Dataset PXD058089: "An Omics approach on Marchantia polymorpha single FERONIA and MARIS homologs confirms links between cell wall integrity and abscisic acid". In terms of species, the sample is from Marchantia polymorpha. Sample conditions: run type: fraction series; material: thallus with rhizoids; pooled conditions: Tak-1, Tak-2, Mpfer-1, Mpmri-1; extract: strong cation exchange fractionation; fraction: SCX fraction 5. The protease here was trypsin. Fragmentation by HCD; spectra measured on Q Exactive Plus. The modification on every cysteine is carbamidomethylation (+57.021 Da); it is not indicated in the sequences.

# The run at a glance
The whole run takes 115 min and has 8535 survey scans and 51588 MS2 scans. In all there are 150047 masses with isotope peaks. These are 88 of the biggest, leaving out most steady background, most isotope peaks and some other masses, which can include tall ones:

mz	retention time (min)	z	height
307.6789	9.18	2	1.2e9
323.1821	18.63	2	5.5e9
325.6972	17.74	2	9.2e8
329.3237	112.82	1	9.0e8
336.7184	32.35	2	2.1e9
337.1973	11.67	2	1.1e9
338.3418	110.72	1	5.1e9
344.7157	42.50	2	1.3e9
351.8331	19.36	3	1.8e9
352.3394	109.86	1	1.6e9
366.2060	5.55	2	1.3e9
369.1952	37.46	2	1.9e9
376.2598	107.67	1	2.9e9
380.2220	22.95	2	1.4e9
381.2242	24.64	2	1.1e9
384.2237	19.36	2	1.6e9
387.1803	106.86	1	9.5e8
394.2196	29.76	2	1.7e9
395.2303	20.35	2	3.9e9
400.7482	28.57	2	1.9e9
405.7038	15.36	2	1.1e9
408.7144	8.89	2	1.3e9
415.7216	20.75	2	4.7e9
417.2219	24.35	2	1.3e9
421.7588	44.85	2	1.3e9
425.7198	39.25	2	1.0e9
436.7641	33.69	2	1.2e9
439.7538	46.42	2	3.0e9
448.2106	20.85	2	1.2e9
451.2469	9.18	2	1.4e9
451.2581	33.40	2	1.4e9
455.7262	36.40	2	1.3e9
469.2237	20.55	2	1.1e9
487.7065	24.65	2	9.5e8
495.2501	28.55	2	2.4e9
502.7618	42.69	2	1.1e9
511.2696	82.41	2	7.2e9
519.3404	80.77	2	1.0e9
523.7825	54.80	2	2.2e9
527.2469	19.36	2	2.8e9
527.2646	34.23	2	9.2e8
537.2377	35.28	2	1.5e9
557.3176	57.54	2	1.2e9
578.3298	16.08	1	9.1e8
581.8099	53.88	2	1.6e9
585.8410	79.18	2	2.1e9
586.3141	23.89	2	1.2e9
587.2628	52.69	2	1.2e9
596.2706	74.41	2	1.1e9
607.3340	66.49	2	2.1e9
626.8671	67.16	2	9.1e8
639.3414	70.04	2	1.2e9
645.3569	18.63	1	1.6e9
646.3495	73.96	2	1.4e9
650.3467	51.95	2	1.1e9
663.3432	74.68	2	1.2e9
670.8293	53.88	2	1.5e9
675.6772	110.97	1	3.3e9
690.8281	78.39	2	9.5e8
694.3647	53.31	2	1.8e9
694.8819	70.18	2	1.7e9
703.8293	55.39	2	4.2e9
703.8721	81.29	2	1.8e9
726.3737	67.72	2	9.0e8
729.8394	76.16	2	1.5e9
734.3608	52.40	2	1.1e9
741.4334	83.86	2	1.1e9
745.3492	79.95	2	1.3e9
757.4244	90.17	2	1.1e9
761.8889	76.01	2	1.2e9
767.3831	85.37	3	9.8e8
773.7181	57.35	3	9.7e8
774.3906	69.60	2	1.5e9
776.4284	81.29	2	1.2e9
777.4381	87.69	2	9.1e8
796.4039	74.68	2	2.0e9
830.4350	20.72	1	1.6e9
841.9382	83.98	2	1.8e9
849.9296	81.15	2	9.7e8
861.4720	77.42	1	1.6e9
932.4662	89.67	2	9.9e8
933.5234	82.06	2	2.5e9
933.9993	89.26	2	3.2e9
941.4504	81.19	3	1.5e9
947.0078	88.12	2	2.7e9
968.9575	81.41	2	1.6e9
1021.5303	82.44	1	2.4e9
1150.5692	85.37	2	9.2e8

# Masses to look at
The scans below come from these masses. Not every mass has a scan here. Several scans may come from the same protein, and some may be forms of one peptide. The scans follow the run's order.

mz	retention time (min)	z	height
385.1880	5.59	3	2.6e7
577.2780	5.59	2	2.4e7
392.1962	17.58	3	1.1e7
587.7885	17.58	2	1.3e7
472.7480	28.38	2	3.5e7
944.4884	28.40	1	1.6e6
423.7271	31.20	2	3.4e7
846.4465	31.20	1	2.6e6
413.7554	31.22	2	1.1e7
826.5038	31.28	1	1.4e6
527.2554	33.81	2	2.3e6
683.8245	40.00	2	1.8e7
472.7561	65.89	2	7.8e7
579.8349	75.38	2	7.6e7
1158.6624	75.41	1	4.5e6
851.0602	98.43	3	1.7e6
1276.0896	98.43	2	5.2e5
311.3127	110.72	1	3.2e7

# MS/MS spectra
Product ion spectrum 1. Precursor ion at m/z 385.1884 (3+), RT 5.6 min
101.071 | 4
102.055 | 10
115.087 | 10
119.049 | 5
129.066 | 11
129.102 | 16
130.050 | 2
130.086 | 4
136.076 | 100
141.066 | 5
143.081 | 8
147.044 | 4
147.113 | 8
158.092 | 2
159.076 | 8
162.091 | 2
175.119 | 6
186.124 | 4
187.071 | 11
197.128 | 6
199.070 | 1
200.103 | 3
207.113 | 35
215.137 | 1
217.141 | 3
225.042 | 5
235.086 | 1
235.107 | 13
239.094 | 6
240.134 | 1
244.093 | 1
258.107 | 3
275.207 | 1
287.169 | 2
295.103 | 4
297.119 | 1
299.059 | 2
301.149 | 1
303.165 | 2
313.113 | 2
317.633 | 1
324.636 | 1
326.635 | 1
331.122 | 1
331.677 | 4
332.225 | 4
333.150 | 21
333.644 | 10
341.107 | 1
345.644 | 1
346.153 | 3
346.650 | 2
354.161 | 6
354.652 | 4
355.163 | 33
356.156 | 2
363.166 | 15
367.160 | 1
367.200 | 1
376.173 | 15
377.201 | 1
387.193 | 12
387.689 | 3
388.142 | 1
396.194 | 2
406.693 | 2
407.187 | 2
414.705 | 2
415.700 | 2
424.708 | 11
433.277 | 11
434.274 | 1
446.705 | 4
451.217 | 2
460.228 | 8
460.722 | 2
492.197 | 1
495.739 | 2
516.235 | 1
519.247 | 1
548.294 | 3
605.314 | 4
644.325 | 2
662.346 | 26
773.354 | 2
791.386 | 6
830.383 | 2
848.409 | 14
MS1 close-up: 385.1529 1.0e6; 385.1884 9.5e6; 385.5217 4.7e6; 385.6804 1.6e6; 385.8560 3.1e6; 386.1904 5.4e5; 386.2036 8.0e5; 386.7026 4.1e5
Fragment annotation:
147.113: y1
275.207: y2
332.225: y3
433.277: y4
217.141: y4(2+)
303.165: y6(2+)
662.346: y7
331.677: y7(2+)
791.386: y8
396.194: y8(2+)
848.409: y9
424.708: y9(2+)
460.228: y10(2+)
495.739: y11(2+)
235.107: b2
363.166: b4
129.102: y1-H2O
130.086: y1-NH3
387.193: y8-H2O(2+)
387.689: y8-NH3(2+)
415.700: y9-H2O(2+)
451.217: y10-H2O(2+)
207.113: a2
101.071: int. AG-CO
115.087: int. AA-CO
129.066: int. AG
141.066: int. TG-H2O
143.081: int. AA
159.076: int. TG
186.124: int. GK
187.071: int. GE
200.103: int. AAG
244.093: int. GEG
258.107: int. AGE
287.169: int. TGK
331.122: int. GGDT
102.055: immonium E
136.076: immonium Y
Peptide call: YAAGEGGDTGKK (0.99)
From: Peptidase M16C associated domain-containing protein (Mp_4g12970, A0AAF6B9C8)

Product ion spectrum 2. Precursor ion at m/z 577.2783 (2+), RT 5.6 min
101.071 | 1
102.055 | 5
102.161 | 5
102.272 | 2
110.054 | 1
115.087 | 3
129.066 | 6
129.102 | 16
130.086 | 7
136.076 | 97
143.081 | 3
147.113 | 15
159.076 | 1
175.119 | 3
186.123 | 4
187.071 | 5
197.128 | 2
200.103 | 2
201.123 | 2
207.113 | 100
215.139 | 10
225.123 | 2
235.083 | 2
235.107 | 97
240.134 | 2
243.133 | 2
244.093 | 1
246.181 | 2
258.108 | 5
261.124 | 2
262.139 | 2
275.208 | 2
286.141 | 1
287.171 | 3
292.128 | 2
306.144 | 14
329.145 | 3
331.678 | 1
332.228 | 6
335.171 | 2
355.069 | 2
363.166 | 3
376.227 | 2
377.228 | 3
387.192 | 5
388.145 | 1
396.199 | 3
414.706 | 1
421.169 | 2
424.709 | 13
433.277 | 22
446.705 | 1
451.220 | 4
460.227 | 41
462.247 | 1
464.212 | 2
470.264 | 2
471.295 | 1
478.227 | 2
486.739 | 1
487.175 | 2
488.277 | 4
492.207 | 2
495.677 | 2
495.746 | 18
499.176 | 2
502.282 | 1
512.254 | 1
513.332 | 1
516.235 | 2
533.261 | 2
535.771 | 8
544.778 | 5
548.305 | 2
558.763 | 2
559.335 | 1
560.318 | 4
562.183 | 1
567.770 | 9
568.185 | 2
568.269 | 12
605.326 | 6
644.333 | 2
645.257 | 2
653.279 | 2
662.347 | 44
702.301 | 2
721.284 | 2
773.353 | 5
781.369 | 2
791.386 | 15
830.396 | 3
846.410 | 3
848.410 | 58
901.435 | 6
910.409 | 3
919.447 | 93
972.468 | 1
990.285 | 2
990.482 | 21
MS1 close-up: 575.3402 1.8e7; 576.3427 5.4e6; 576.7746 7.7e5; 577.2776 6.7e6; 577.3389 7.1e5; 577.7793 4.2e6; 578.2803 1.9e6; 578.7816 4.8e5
The same neutral mass as scan 1, at another charge and at about the same time. Recurring here: scan 1's y7, y7(2+), y8, y8(2+), y9, y9(2+), y10(2+) and y11(2+).
Fragment annotation:
147.113: y1
275.208: y2
332.228: y3
433.277: y4
548.305: y5
605.326: y6
662.347: y7
331.678: y7(2+)
791.386: y8
396.199: y8(2+)
848.410: y9
424.709: y9(2+)
919.447: y10
460.227: y10(2+)
990.482: y11
495.746: y11(2+)
235.107: b2
306.144: b3
363.166: b4
492.207: b5
721.284: b8
129.102: y1-H2O
130.086: y1-NH3
644.333: y7-H2O
387.192: y8-H2O(2+)
830.396: y9-H2O
901.435: y10-H2O
451.220: y10-H2O(2+)
972.468: y11-H2O
486.739: y11-H2O(2+)
207.113: a2
335.171: a4
464.212: a5
568.269: precursor-H2O(2+)
101.071: int. AG-CO
115.087: int. AA-CO
129.066: int. AG
143.081: int. AA
159.076: int. TG
186.123: int. GK
187.071: int. GE
200.103: int. AAG
244.093: int. GEG
258.108: int. AGE
287.171: int. TGK
329.145: int. AAGE
102.055: immonium E
136.076: immonium Y
Peptide call: YAAGEGGDTGKK (0.99)
From: Peptidase M16C associated domain-containing protein (Mp_4g12970, A0AAF6B9C8)

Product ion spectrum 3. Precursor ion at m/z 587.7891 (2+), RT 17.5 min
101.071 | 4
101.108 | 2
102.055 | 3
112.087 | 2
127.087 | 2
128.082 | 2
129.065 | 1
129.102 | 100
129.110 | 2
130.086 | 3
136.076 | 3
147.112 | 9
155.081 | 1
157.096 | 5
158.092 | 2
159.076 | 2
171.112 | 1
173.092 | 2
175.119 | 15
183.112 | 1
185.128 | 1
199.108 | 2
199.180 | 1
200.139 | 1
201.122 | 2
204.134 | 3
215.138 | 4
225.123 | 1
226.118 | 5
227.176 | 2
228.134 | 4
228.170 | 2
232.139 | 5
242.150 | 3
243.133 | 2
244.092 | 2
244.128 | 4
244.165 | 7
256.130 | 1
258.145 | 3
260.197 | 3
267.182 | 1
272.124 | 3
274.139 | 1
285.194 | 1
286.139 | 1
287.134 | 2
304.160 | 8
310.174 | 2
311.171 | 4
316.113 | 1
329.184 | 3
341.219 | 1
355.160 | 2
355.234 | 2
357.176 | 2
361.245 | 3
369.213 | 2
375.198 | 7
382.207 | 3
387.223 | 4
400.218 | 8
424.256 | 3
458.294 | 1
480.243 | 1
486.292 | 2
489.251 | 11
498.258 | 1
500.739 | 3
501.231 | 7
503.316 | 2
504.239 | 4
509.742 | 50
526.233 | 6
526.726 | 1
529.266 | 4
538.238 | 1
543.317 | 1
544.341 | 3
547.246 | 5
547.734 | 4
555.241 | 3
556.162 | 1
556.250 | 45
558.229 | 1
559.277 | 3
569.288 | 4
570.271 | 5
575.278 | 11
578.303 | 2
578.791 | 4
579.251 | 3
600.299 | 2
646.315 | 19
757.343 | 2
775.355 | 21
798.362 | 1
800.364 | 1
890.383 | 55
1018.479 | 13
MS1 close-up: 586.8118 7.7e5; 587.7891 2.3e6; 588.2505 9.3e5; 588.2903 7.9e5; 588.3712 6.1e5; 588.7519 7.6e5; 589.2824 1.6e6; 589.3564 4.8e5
Fragment annotation:
175.119: y1
304.160: y2
375.198: y3
504.239: y4
575.278: y5
646.315: y6
775.355: y7
890.383: y8
1018.479: y9
509.742: y9(2+)
559.277: y10(2+)
157.096: b2
285.194: b3
400.218: b4
600.299: b6
158.092: y1-NH3
287.134: y2-NH3
757.343: y7-H2O
501.231: y9-NH3(2+)
267.182: b3-H2O
382.207: b4-H2O
256.130: b5-H2O(2+)
129.102: a2
228.170: int. VK
244.128: int. KD
272.124: int. EAA
316.113: int. DEA
101.108: immonium K
102.055: immonium E
112.087: immonium R-NH3
Peptide call: GVKDEAAEAER (0.99)
From: Peptidase M16C associated domain-containing protein (Mp_4g12970, A0AAF6B9C8)

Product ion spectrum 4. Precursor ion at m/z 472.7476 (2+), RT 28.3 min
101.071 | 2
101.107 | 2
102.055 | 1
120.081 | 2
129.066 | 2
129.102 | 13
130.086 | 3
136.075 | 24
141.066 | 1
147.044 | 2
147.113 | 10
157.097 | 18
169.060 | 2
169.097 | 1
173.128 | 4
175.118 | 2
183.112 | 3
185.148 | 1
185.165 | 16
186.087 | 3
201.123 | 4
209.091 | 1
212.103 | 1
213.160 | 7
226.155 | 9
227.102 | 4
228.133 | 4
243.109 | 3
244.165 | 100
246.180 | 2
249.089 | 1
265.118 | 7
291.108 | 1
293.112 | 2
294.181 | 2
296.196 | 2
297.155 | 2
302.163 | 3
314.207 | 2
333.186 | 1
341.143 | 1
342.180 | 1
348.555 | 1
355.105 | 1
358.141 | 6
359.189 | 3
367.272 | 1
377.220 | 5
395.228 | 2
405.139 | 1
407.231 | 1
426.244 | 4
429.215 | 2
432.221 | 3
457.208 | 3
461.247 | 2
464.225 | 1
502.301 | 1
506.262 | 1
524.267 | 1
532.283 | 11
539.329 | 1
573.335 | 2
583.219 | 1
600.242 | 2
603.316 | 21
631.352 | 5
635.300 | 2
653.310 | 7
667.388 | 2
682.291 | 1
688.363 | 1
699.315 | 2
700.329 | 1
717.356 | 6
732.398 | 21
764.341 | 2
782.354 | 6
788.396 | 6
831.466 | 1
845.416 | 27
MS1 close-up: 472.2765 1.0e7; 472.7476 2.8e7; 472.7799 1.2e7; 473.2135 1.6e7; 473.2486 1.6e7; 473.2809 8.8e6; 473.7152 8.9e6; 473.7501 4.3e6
Fragment annotation:
147.113: y1
246.180: y2
377.220: y3
506.262: y4
603.316: y5
302.163: y5(2+)
717.356: y6
359.189: y6(2+)
788.396: y7
845.416: y8
157.097: b2
228.133: b3
342.180: b4
699.315: b7
130.086: y1-NH3
700.329: y6-NH3
682.291: b7-NH3
129.102: a2
464.225: precursor-NH3(2+)
243.109: int. GAN
341.143: int. NPE
358.141: int. PEM
457.208: int. PEMV
101.107: immonium K
102.055: immonium E
Peptide call: VGANPEMVK (0.99)
From: Peptidase M16C associated domain-containing protein (Mp_4g12970, A0AAF6B9C8)

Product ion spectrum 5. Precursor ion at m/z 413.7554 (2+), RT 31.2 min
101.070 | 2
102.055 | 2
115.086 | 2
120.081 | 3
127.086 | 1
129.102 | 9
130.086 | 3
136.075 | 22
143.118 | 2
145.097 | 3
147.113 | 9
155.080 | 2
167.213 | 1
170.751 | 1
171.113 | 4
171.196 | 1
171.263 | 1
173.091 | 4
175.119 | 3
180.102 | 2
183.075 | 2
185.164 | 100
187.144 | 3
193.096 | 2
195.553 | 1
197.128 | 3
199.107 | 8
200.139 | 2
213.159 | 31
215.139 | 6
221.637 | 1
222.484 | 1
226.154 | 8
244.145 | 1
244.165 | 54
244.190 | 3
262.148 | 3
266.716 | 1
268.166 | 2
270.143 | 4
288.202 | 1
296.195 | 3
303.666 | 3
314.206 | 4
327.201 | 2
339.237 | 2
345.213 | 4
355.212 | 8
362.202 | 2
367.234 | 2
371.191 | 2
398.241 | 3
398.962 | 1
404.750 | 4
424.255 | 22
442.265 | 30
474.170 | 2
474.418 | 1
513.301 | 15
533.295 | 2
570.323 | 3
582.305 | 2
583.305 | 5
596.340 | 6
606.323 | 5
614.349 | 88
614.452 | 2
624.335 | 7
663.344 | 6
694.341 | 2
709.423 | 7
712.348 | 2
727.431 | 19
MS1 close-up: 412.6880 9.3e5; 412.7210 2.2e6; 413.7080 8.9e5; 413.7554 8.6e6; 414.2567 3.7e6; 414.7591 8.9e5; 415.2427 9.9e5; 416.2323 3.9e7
Fragment annotation:
147.113: y1
244.165: y2
345.213: y3
442.265: y4
221.637: y4(2+)
513.301: y5
614.349: y6
727.431: y7
213.159: b2
314.206: b3
129.102: y1-H2O
130.086: y1-NH3
226.154: y2-H2O
327.201: y3-H2O
424.255: y4-H2O
596.340: y6-H2O
709.423: y7-H2O
355.212: y7-H2O(2+)
296.195: b3-H2O
367.234: b4-H2O
185.164: a2
404.750: precursor-H2O(2+)
145.097: int. TA-CO
155.080: int. TA-H2O
171.113: int. PT-CO
173.091: int. TA
187.144: int. LT-CO
197.128: int. LT-H2O
199.107: int. PT
215.139: int. LT
270.143: int. TAP
371.191: int. TAPT
Peptide call: VLTAPTPK (0.99)
From: Peptidase M16C associated domain-containing protein (Mp_4g12970, A0AAF6B9C8)

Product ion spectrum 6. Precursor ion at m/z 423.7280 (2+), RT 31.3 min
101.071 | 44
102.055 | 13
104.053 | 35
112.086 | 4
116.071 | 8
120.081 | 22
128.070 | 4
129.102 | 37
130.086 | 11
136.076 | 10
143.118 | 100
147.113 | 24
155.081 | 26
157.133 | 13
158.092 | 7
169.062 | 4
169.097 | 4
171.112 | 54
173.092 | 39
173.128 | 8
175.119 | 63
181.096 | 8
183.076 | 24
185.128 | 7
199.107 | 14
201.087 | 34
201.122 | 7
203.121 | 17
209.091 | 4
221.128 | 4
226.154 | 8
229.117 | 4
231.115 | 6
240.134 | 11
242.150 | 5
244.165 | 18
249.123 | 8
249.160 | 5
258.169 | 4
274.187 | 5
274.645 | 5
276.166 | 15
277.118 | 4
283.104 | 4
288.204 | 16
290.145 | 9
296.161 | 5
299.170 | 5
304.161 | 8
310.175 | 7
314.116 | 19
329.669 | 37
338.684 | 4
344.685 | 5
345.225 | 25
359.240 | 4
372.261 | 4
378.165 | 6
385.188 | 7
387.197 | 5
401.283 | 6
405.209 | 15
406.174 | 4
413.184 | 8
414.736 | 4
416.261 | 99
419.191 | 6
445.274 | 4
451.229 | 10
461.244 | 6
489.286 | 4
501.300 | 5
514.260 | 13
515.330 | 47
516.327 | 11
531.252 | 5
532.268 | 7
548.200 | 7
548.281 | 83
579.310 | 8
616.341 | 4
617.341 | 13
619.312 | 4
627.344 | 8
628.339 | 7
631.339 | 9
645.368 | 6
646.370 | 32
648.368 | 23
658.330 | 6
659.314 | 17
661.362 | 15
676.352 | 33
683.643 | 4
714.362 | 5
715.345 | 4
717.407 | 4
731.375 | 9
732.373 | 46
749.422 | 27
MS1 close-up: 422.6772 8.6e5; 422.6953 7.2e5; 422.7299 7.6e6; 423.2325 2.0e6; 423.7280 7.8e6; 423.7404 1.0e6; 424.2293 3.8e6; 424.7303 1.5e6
Fragment annotation:
175.119: y1
274.187: y2
345.225: y3
416.261: y4
515.330: y5
258.169: y5(2+)
646.370: y6
717.407: y7
201.087: b2
158.092: y1-NH3
183.076: b2-H2O
314.116: b3-H2O
413.184: b4-H2O
102.055: a1
173.092: a2
242.150: int. VAA
104.053: immonium M
112.086: immonium R-NH3
Peptide call: EAMVAAVR (0.99)
From: Uncharacterized protein (AXG93_638s1510, A0A176W6D0)

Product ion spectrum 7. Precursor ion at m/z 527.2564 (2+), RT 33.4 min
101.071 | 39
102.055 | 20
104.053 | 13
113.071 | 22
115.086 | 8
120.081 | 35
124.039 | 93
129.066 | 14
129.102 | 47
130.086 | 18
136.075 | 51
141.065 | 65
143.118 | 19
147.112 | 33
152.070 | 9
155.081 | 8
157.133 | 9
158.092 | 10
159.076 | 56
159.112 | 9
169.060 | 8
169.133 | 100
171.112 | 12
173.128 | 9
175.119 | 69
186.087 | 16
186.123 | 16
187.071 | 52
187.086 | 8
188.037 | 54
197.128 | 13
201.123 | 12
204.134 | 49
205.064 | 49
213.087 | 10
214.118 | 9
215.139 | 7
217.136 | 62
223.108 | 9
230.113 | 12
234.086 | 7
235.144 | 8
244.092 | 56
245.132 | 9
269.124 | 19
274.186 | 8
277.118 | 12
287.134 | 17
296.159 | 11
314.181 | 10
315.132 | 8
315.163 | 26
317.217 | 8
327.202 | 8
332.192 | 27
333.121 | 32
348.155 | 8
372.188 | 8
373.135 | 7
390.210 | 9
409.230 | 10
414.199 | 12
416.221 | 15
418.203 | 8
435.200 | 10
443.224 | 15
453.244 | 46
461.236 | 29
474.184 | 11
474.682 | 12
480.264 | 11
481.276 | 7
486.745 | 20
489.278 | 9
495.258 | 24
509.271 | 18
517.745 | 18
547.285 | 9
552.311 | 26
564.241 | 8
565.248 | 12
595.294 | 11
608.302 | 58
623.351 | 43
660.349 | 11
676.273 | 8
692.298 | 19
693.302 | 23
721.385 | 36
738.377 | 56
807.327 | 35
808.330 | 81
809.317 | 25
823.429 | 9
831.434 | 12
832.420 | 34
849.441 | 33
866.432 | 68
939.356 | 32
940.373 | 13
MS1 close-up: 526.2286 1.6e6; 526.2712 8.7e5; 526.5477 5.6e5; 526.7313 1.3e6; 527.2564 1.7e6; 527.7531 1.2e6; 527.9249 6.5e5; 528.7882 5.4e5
Fragment annotation:
147.112: y1
204.134: y2
332.192: y3
461.236: y4
608.302: y5
721.385: y6
849.441: y7
205.064: b2
333.121: b3
129.102: y1-H2O
130.086: y1-NH3
186.123: y2-H2O
314.181: y3-H2O
315.163: y3-NH3
443.224: y4-H2O
831.434: y7-H2O
832.420: y7-NH3
416.221: y7-H2O(2+)
141.065: b2-CH4SO
269.124: b3-CH4SO
495.258: precursor-CH4SO(2+)
101.071: immonium Q
102.055: immonium E
104.053: immonium M
120.081: immonium F
Peptide call: GM(ox)QLFEQGK (0.99)
From: Uncharacterized protein (AXG93_638s1510, A0A176W6D0)
Likely also present: LMDQEMER [z=2] - y1 175.119, b2 245.132, y3 435.200, y4 564.241, y5 692.298, y6 807.327

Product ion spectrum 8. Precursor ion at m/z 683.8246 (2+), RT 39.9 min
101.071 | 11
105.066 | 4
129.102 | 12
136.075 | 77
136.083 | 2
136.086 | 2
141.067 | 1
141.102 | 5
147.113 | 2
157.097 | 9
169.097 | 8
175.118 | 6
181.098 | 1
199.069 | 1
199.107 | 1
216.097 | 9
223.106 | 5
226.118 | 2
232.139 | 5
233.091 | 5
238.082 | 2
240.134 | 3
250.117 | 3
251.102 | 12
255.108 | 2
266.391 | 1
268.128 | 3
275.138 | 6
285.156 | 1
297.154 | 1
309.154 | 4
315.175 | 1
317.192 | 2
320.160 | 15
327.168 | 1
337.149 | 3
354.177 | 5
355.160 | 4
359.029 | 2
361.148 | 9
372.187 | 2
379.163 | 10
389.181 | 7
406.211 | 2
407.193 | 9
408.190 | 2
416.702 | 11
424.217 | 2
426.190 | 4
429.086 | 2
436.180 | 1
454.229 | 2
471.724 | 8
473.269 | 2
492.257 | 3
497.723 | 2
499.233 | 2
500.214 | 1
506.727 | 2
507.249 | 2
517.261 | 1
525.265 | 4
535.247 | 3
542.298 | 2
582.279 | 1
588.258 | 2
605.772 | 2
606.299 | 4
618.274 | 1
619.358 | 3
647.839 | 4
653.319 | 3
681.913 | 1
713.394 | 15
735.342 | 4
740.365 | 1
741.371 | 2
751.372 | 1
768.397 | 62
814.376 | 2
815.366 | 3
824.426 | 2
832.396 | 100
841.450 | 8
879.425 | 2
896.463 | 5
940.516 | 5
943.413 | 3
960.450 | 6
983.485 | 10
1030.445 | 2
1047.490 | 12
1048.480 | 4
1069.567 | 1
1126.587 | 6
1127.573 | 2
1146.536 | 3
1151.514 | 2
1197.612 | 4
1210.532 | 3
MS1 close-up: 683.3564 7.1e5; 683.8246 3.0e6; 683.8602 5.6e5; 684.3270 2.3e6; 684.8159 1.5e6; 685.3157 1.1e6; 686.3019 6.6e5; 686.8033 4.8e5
Fragment annotation:
175.118: y1
232.139: y2
492.257: y4
606.299: y5
735.342: y6
832.396: y7
416.702: y7(2+)
960.450: y8
1047.490: y9
1210.532: y10
605.772: y10(2+)
157.097: b2
320.160: b3
407.193: b4
535.247: b5
315.175: y3-CH4SO
542.298: y5-CH4SO
768.397: y7-CH4SO
814.376: y7-H2O
815.366: y7-NH3
408.190: y7-NH3(2+)
943.413: y8-NH3
471.724: y8-H2O(2+)
983.485: y9-CH4SO
1030.445: y9-NH3
389.181: b4-H2O
129.102: a2
216.097: int. SQ
223.106: int. YS-CO
226.118: int. QP
233.091: int. YS-H2O
251.102: int. YS
337.149: int. QPE-H2O
355.160: int. QPE
454.229: int. PENI
101.071: immonium Q
136.075: immonium Y
Peptide call: GVYSQPENIM(ox)GR (0.99)
From: Peptidase M16C associated domain-containing protein (Mp_4g12970, A0AAF6B9C8)

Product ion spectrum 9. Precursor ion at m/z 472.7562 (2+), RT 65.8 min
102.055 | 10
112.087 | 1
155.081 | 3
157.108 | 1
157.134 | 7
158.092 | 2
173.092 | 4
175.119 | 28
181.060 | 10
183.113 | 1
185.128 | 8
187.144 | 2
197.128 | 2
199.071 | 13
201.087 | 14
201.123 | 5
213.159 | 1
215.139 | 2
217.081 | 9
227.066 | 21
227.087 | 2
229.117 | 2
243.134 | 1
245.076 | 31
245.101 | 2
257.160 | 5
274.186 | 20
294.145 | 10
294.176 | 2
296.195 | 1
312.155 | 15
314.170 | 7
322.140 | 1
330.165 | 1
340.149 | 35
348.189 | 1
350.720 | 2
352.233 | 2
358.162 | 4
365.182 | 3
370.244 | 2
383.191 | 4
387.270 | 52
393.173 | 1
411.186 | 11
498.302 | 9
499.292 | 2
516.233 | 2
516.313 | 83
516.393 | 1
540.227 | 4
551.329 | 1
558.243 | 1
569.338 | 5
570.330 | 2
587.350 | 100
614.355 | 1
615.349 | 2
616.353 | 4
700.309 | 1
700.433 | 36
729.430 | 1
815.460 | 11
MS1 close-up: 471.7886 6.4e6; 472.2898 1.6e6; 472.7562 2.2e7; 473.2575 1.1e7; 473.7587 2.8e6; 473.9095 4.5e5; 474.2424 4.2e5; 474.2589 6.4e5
Fragment annotation:
175.119: y1
274.186: y2
387.270: y3
516.313: y4
587.350: y5
294.176: y5(2+)
700.433: y6
350.720: y6(2+)
815.460: y7
245.076: b2
358.162: b3
558.243: b5
157.108: y1-H2O
158.092: y1-NH3
257.160: y2-NH3
370.244: y3-NH3
498.302: y4-H2O
569.338: y5-H2O
227.066: b2-H2O
340.149: b3-H2O
411.186: b4-H2O
540.227: b5-H2O
102.055: a1
217.081: a2
330.165: a3
157.134: int. LA-CO
173.092: int. AE-CO
185.128: int. LA
201.087: int. AE
201.123: int. DL-CO
213.159: int. LV
215.139: int. EL-CO
229.117: int. DL
243.134: int. EL
314.170: int. LAE
112.087: immonium R-NH3
Peptide call: EDLAELVR (0.50); or EDIAELVR (0.50)
From: Peptidase M16C associated domain-containing protein (Mp_4g12970, A0AAF6B9C8)

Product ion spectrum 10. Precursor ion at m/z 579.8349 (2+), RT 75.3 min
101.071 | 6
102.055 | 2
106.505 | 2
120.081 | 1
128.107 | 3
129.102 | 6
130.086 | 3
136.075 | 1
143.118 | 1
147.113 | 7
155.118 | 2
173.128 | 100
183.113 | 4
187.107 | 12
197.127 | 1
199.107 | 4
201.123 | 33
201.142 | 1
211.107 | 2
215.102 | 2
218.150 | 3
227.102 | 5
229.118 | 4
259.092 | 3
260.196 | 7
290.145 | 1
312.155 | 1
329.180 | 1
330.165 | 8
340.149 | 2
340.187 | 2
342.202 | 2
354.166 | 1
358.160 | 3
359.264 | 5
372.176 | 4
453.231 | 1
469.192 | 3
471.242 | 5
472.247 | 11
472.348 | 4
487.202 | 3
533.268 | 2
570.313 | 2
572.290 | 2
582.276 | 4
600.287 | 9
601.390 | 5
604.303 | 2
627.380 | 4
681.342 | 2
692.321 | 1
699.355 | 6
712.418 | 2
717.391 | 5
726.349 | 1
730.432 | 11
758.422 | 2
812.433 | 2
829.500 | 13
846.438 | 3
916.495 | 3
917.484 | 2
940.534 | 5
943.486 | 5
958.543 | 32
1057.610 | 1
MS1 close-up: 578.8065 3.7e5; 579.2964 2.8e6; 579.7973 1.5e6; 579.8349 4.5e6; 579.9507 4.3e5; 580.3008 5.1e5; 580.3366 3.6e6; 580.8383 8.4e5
Fragment annotation:
147.113: y1
260.196: y2
359.264: y3
472.348: y4
601.390: y5
730.432: y6
829.500: y7
958.543: y8
1057.610: y9
201.123: b2
330.165: b3
129.102: y1-H2O
130.086: y1-NH3
712.418: y6-H2O
940.534: y8-H2O
183.113: b2-H2O
312.155: b3-H2O
173.128: a2
211.107: int. VE-H2O
229.118: int. VE
259.092: int. EE
340.149: int. EVE-H2O
342.202: int. ELV
354.166: int. EEL-H2O
358.160: int. EVE
372.176: int. EEL
471.242: int. VEEL
487.202: int. EVEE
102.055: immonium E
Peptide call: TVEVEELVIK (0.99)
From: Peptidase M16C associated domain-containing protein (Mp_4g12970, A0AAF6B9C8)
Likely also present: AAVSAMPELLR [z=2] - b4 329.180, y5 627.380, y6 758.422, y8 916.495

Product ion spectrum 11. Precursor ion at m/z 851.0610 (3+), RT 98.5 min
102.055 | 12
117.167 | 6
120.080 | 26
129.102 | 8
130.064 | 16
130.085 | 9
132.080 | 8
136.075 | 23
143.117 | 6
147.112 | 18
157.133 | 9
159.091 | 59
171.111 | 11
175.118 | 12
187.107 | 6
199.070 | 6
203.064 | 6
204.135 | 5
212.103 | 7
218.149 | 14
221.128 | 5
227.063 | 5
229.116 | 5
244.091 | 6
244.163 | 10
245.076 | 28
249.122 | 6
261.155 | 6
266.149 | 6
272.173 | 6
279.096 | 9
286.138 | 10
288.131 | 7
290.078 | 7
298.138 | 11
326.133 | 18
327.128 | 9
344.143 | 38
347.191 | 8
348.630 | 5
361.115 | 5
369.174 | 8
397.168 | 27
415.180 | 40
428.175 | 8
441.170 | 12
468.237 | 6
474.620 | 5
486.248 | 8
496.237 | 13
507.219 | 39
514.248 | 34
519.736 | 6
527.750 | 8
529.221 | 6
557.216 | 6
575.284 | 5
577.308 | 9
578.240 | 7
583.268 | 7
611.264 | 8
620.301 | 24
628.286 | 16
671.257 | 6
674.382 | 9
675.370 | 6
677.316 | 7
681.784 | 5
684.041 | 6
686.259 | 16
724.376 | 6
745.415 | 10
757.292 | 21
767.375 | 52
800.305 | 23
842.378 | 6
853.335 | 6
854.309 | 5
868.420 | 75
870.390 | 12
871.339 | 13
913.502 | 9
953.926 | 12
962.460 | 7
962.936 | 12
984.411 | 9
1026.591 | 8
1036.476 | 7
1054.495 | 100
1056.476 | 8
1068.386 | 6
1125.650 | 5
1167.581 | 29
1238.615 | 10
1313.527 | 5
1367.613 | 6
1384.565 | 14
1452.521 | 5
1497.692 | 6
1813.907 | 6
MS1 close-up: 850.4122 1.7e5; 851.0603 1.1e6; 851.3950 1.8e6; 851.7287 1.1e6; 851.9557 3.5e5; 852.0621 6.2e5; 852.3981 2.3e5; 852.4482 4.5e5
Fragment annotation:
147.112: y1
218.149: y2
347.191: y3
507.219: y4
620.301: y5
767.375: y6
868.420: y7
1054.495: y8
527.750: y8(2+)
1167.581: y9
1238.615: y10
245.076: b2
344.143: b3
415.180: b4
514.248: b5
628.286: b6
1313.527: b12
1384.565: b13
129.102: y1-H2O
130.085: y1-NH3
1036.476: y8-H2O
575.284: y9-H2O(2+)
953.926: y16-NH3(2+)
227.063: b2-H2O
326.133: b3-H2O
397.168: b4-H2O
496.237: b5-H2O
611.264: b6-NH3
102.055: a1
143.117: int. VA-CO
171.111: int. VA
212.103: int. NP
221.128: int. TF-CO
249.122: int. TF
286.138: int. DVA
288.131: int. WT
290.078: int. CE
327.128: int. PND
361.115: int. CEA
428.175: int. PNDT
441.170: int. NPND
557.216: int. PNDTE
686.259: int. PNDTEE
120.080: immonium F
159.091: immonium W
Peptide call: EDVAVNPNDTEEAIWTFLCEAK (0.99)
From: Uncharacterized protein (AXG93_638s1510, A0A176W6D0)
Likely also present: DYVEAVLNSLAANVPK [z=2] - y2 244.163, b2 279.096, b5 578.240, y9 913.502, y10 1026.591, y11 1125.650

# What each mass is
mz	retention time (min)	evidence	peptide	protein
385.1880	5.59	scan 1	YAAGEGGDTGKK	Peptidase M16C associated domain-containing protein (A0AAF6B9C8)
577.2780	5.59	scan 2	YAAGEGGDTGKK	Peptidase M16C associated domain-containing protein (A0AAF6B9C8)
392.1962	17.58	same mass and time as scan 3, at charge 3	GVKDEAAEAER	Peptidase M16C associated domain-containing protein (A0AAF6B9C8)
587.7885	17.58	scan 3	GVKDEAAEAER	Peptidase M16C associated domain-containing protein (A0AAF6B9C8)
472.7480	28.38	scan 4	VGANPEMVK	Peptidase M16C associated domain-containing protein (A0AAF6B9C8)
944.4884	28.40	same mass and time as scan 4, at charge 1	VGANPEMVK	Peptidase M16C associated domain-containing protein (A0AAF6B9C8)
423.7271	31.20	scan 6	EAMVAAVR	Uncharacterized protein (A0A176W6D0)
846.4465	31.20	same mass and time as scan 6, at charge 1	EAMVAAVR	Uncharacterized protein (A0A176W6D0)
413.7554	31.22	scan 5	VLTAPTPK	Peptidase M16C associated domain-containing protein (A0AAF6B9C8)
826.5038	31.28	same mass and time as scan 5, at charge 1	VLTAPTPK	Peptidase M16C associated domain-containing protein (A0AAF6B9C8)
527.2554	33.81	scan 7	GM(ox)QLFEQGK	Uncharacterized protein (A0A176W6D0)
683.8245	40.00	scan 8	GVYSQPENIM(ox)GR	Peptidase M16C associated domain-containing protein (A0AAF6B9C8)
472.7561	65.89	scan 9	EDLAELVR (I or L uncertain)	Peptidase M16C associated domain-containing protein (A0AAF6B9C8)
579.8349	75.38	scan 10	TVEVEELVIK	Peptidase M16C associated domain-containing protein (A0AAF6B9C8)
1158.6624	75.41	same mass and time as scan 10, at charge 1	TVEVEELVIK	Peptidase M16C associated domain-containing protein (A0AAF6B9C8)
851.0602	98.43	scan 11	EDVAVNPNDTEEAIWTFLCEAK	Uncharacterized protein (A0A176W6D0)
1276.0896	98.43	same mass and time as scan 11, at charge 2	EDVAVNPNDTEEAIWTFLCEAK	Uncharacterized protein (A0A176W6D0)
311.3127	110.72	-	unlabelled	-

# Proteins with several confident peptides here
- Scans 1, 2, 3, 4, 5, 8, 9 and 10: 7 peptides of Peptidase M16C associated domain-containing protein (Mp_4g12970, A0AAF6B9C8). These scans cover residues 94-110, 272-283, 378-389, 465-474, 580-590 and 601-608 of its 1087 residues.
- Scans 6, 7 and 11: 3 peptides of Uncharacterized protein (AXG93_638s1510, A0A176W6D0). These scans cover residues 112-120, 164-185 and 257-264 of its 296 residues.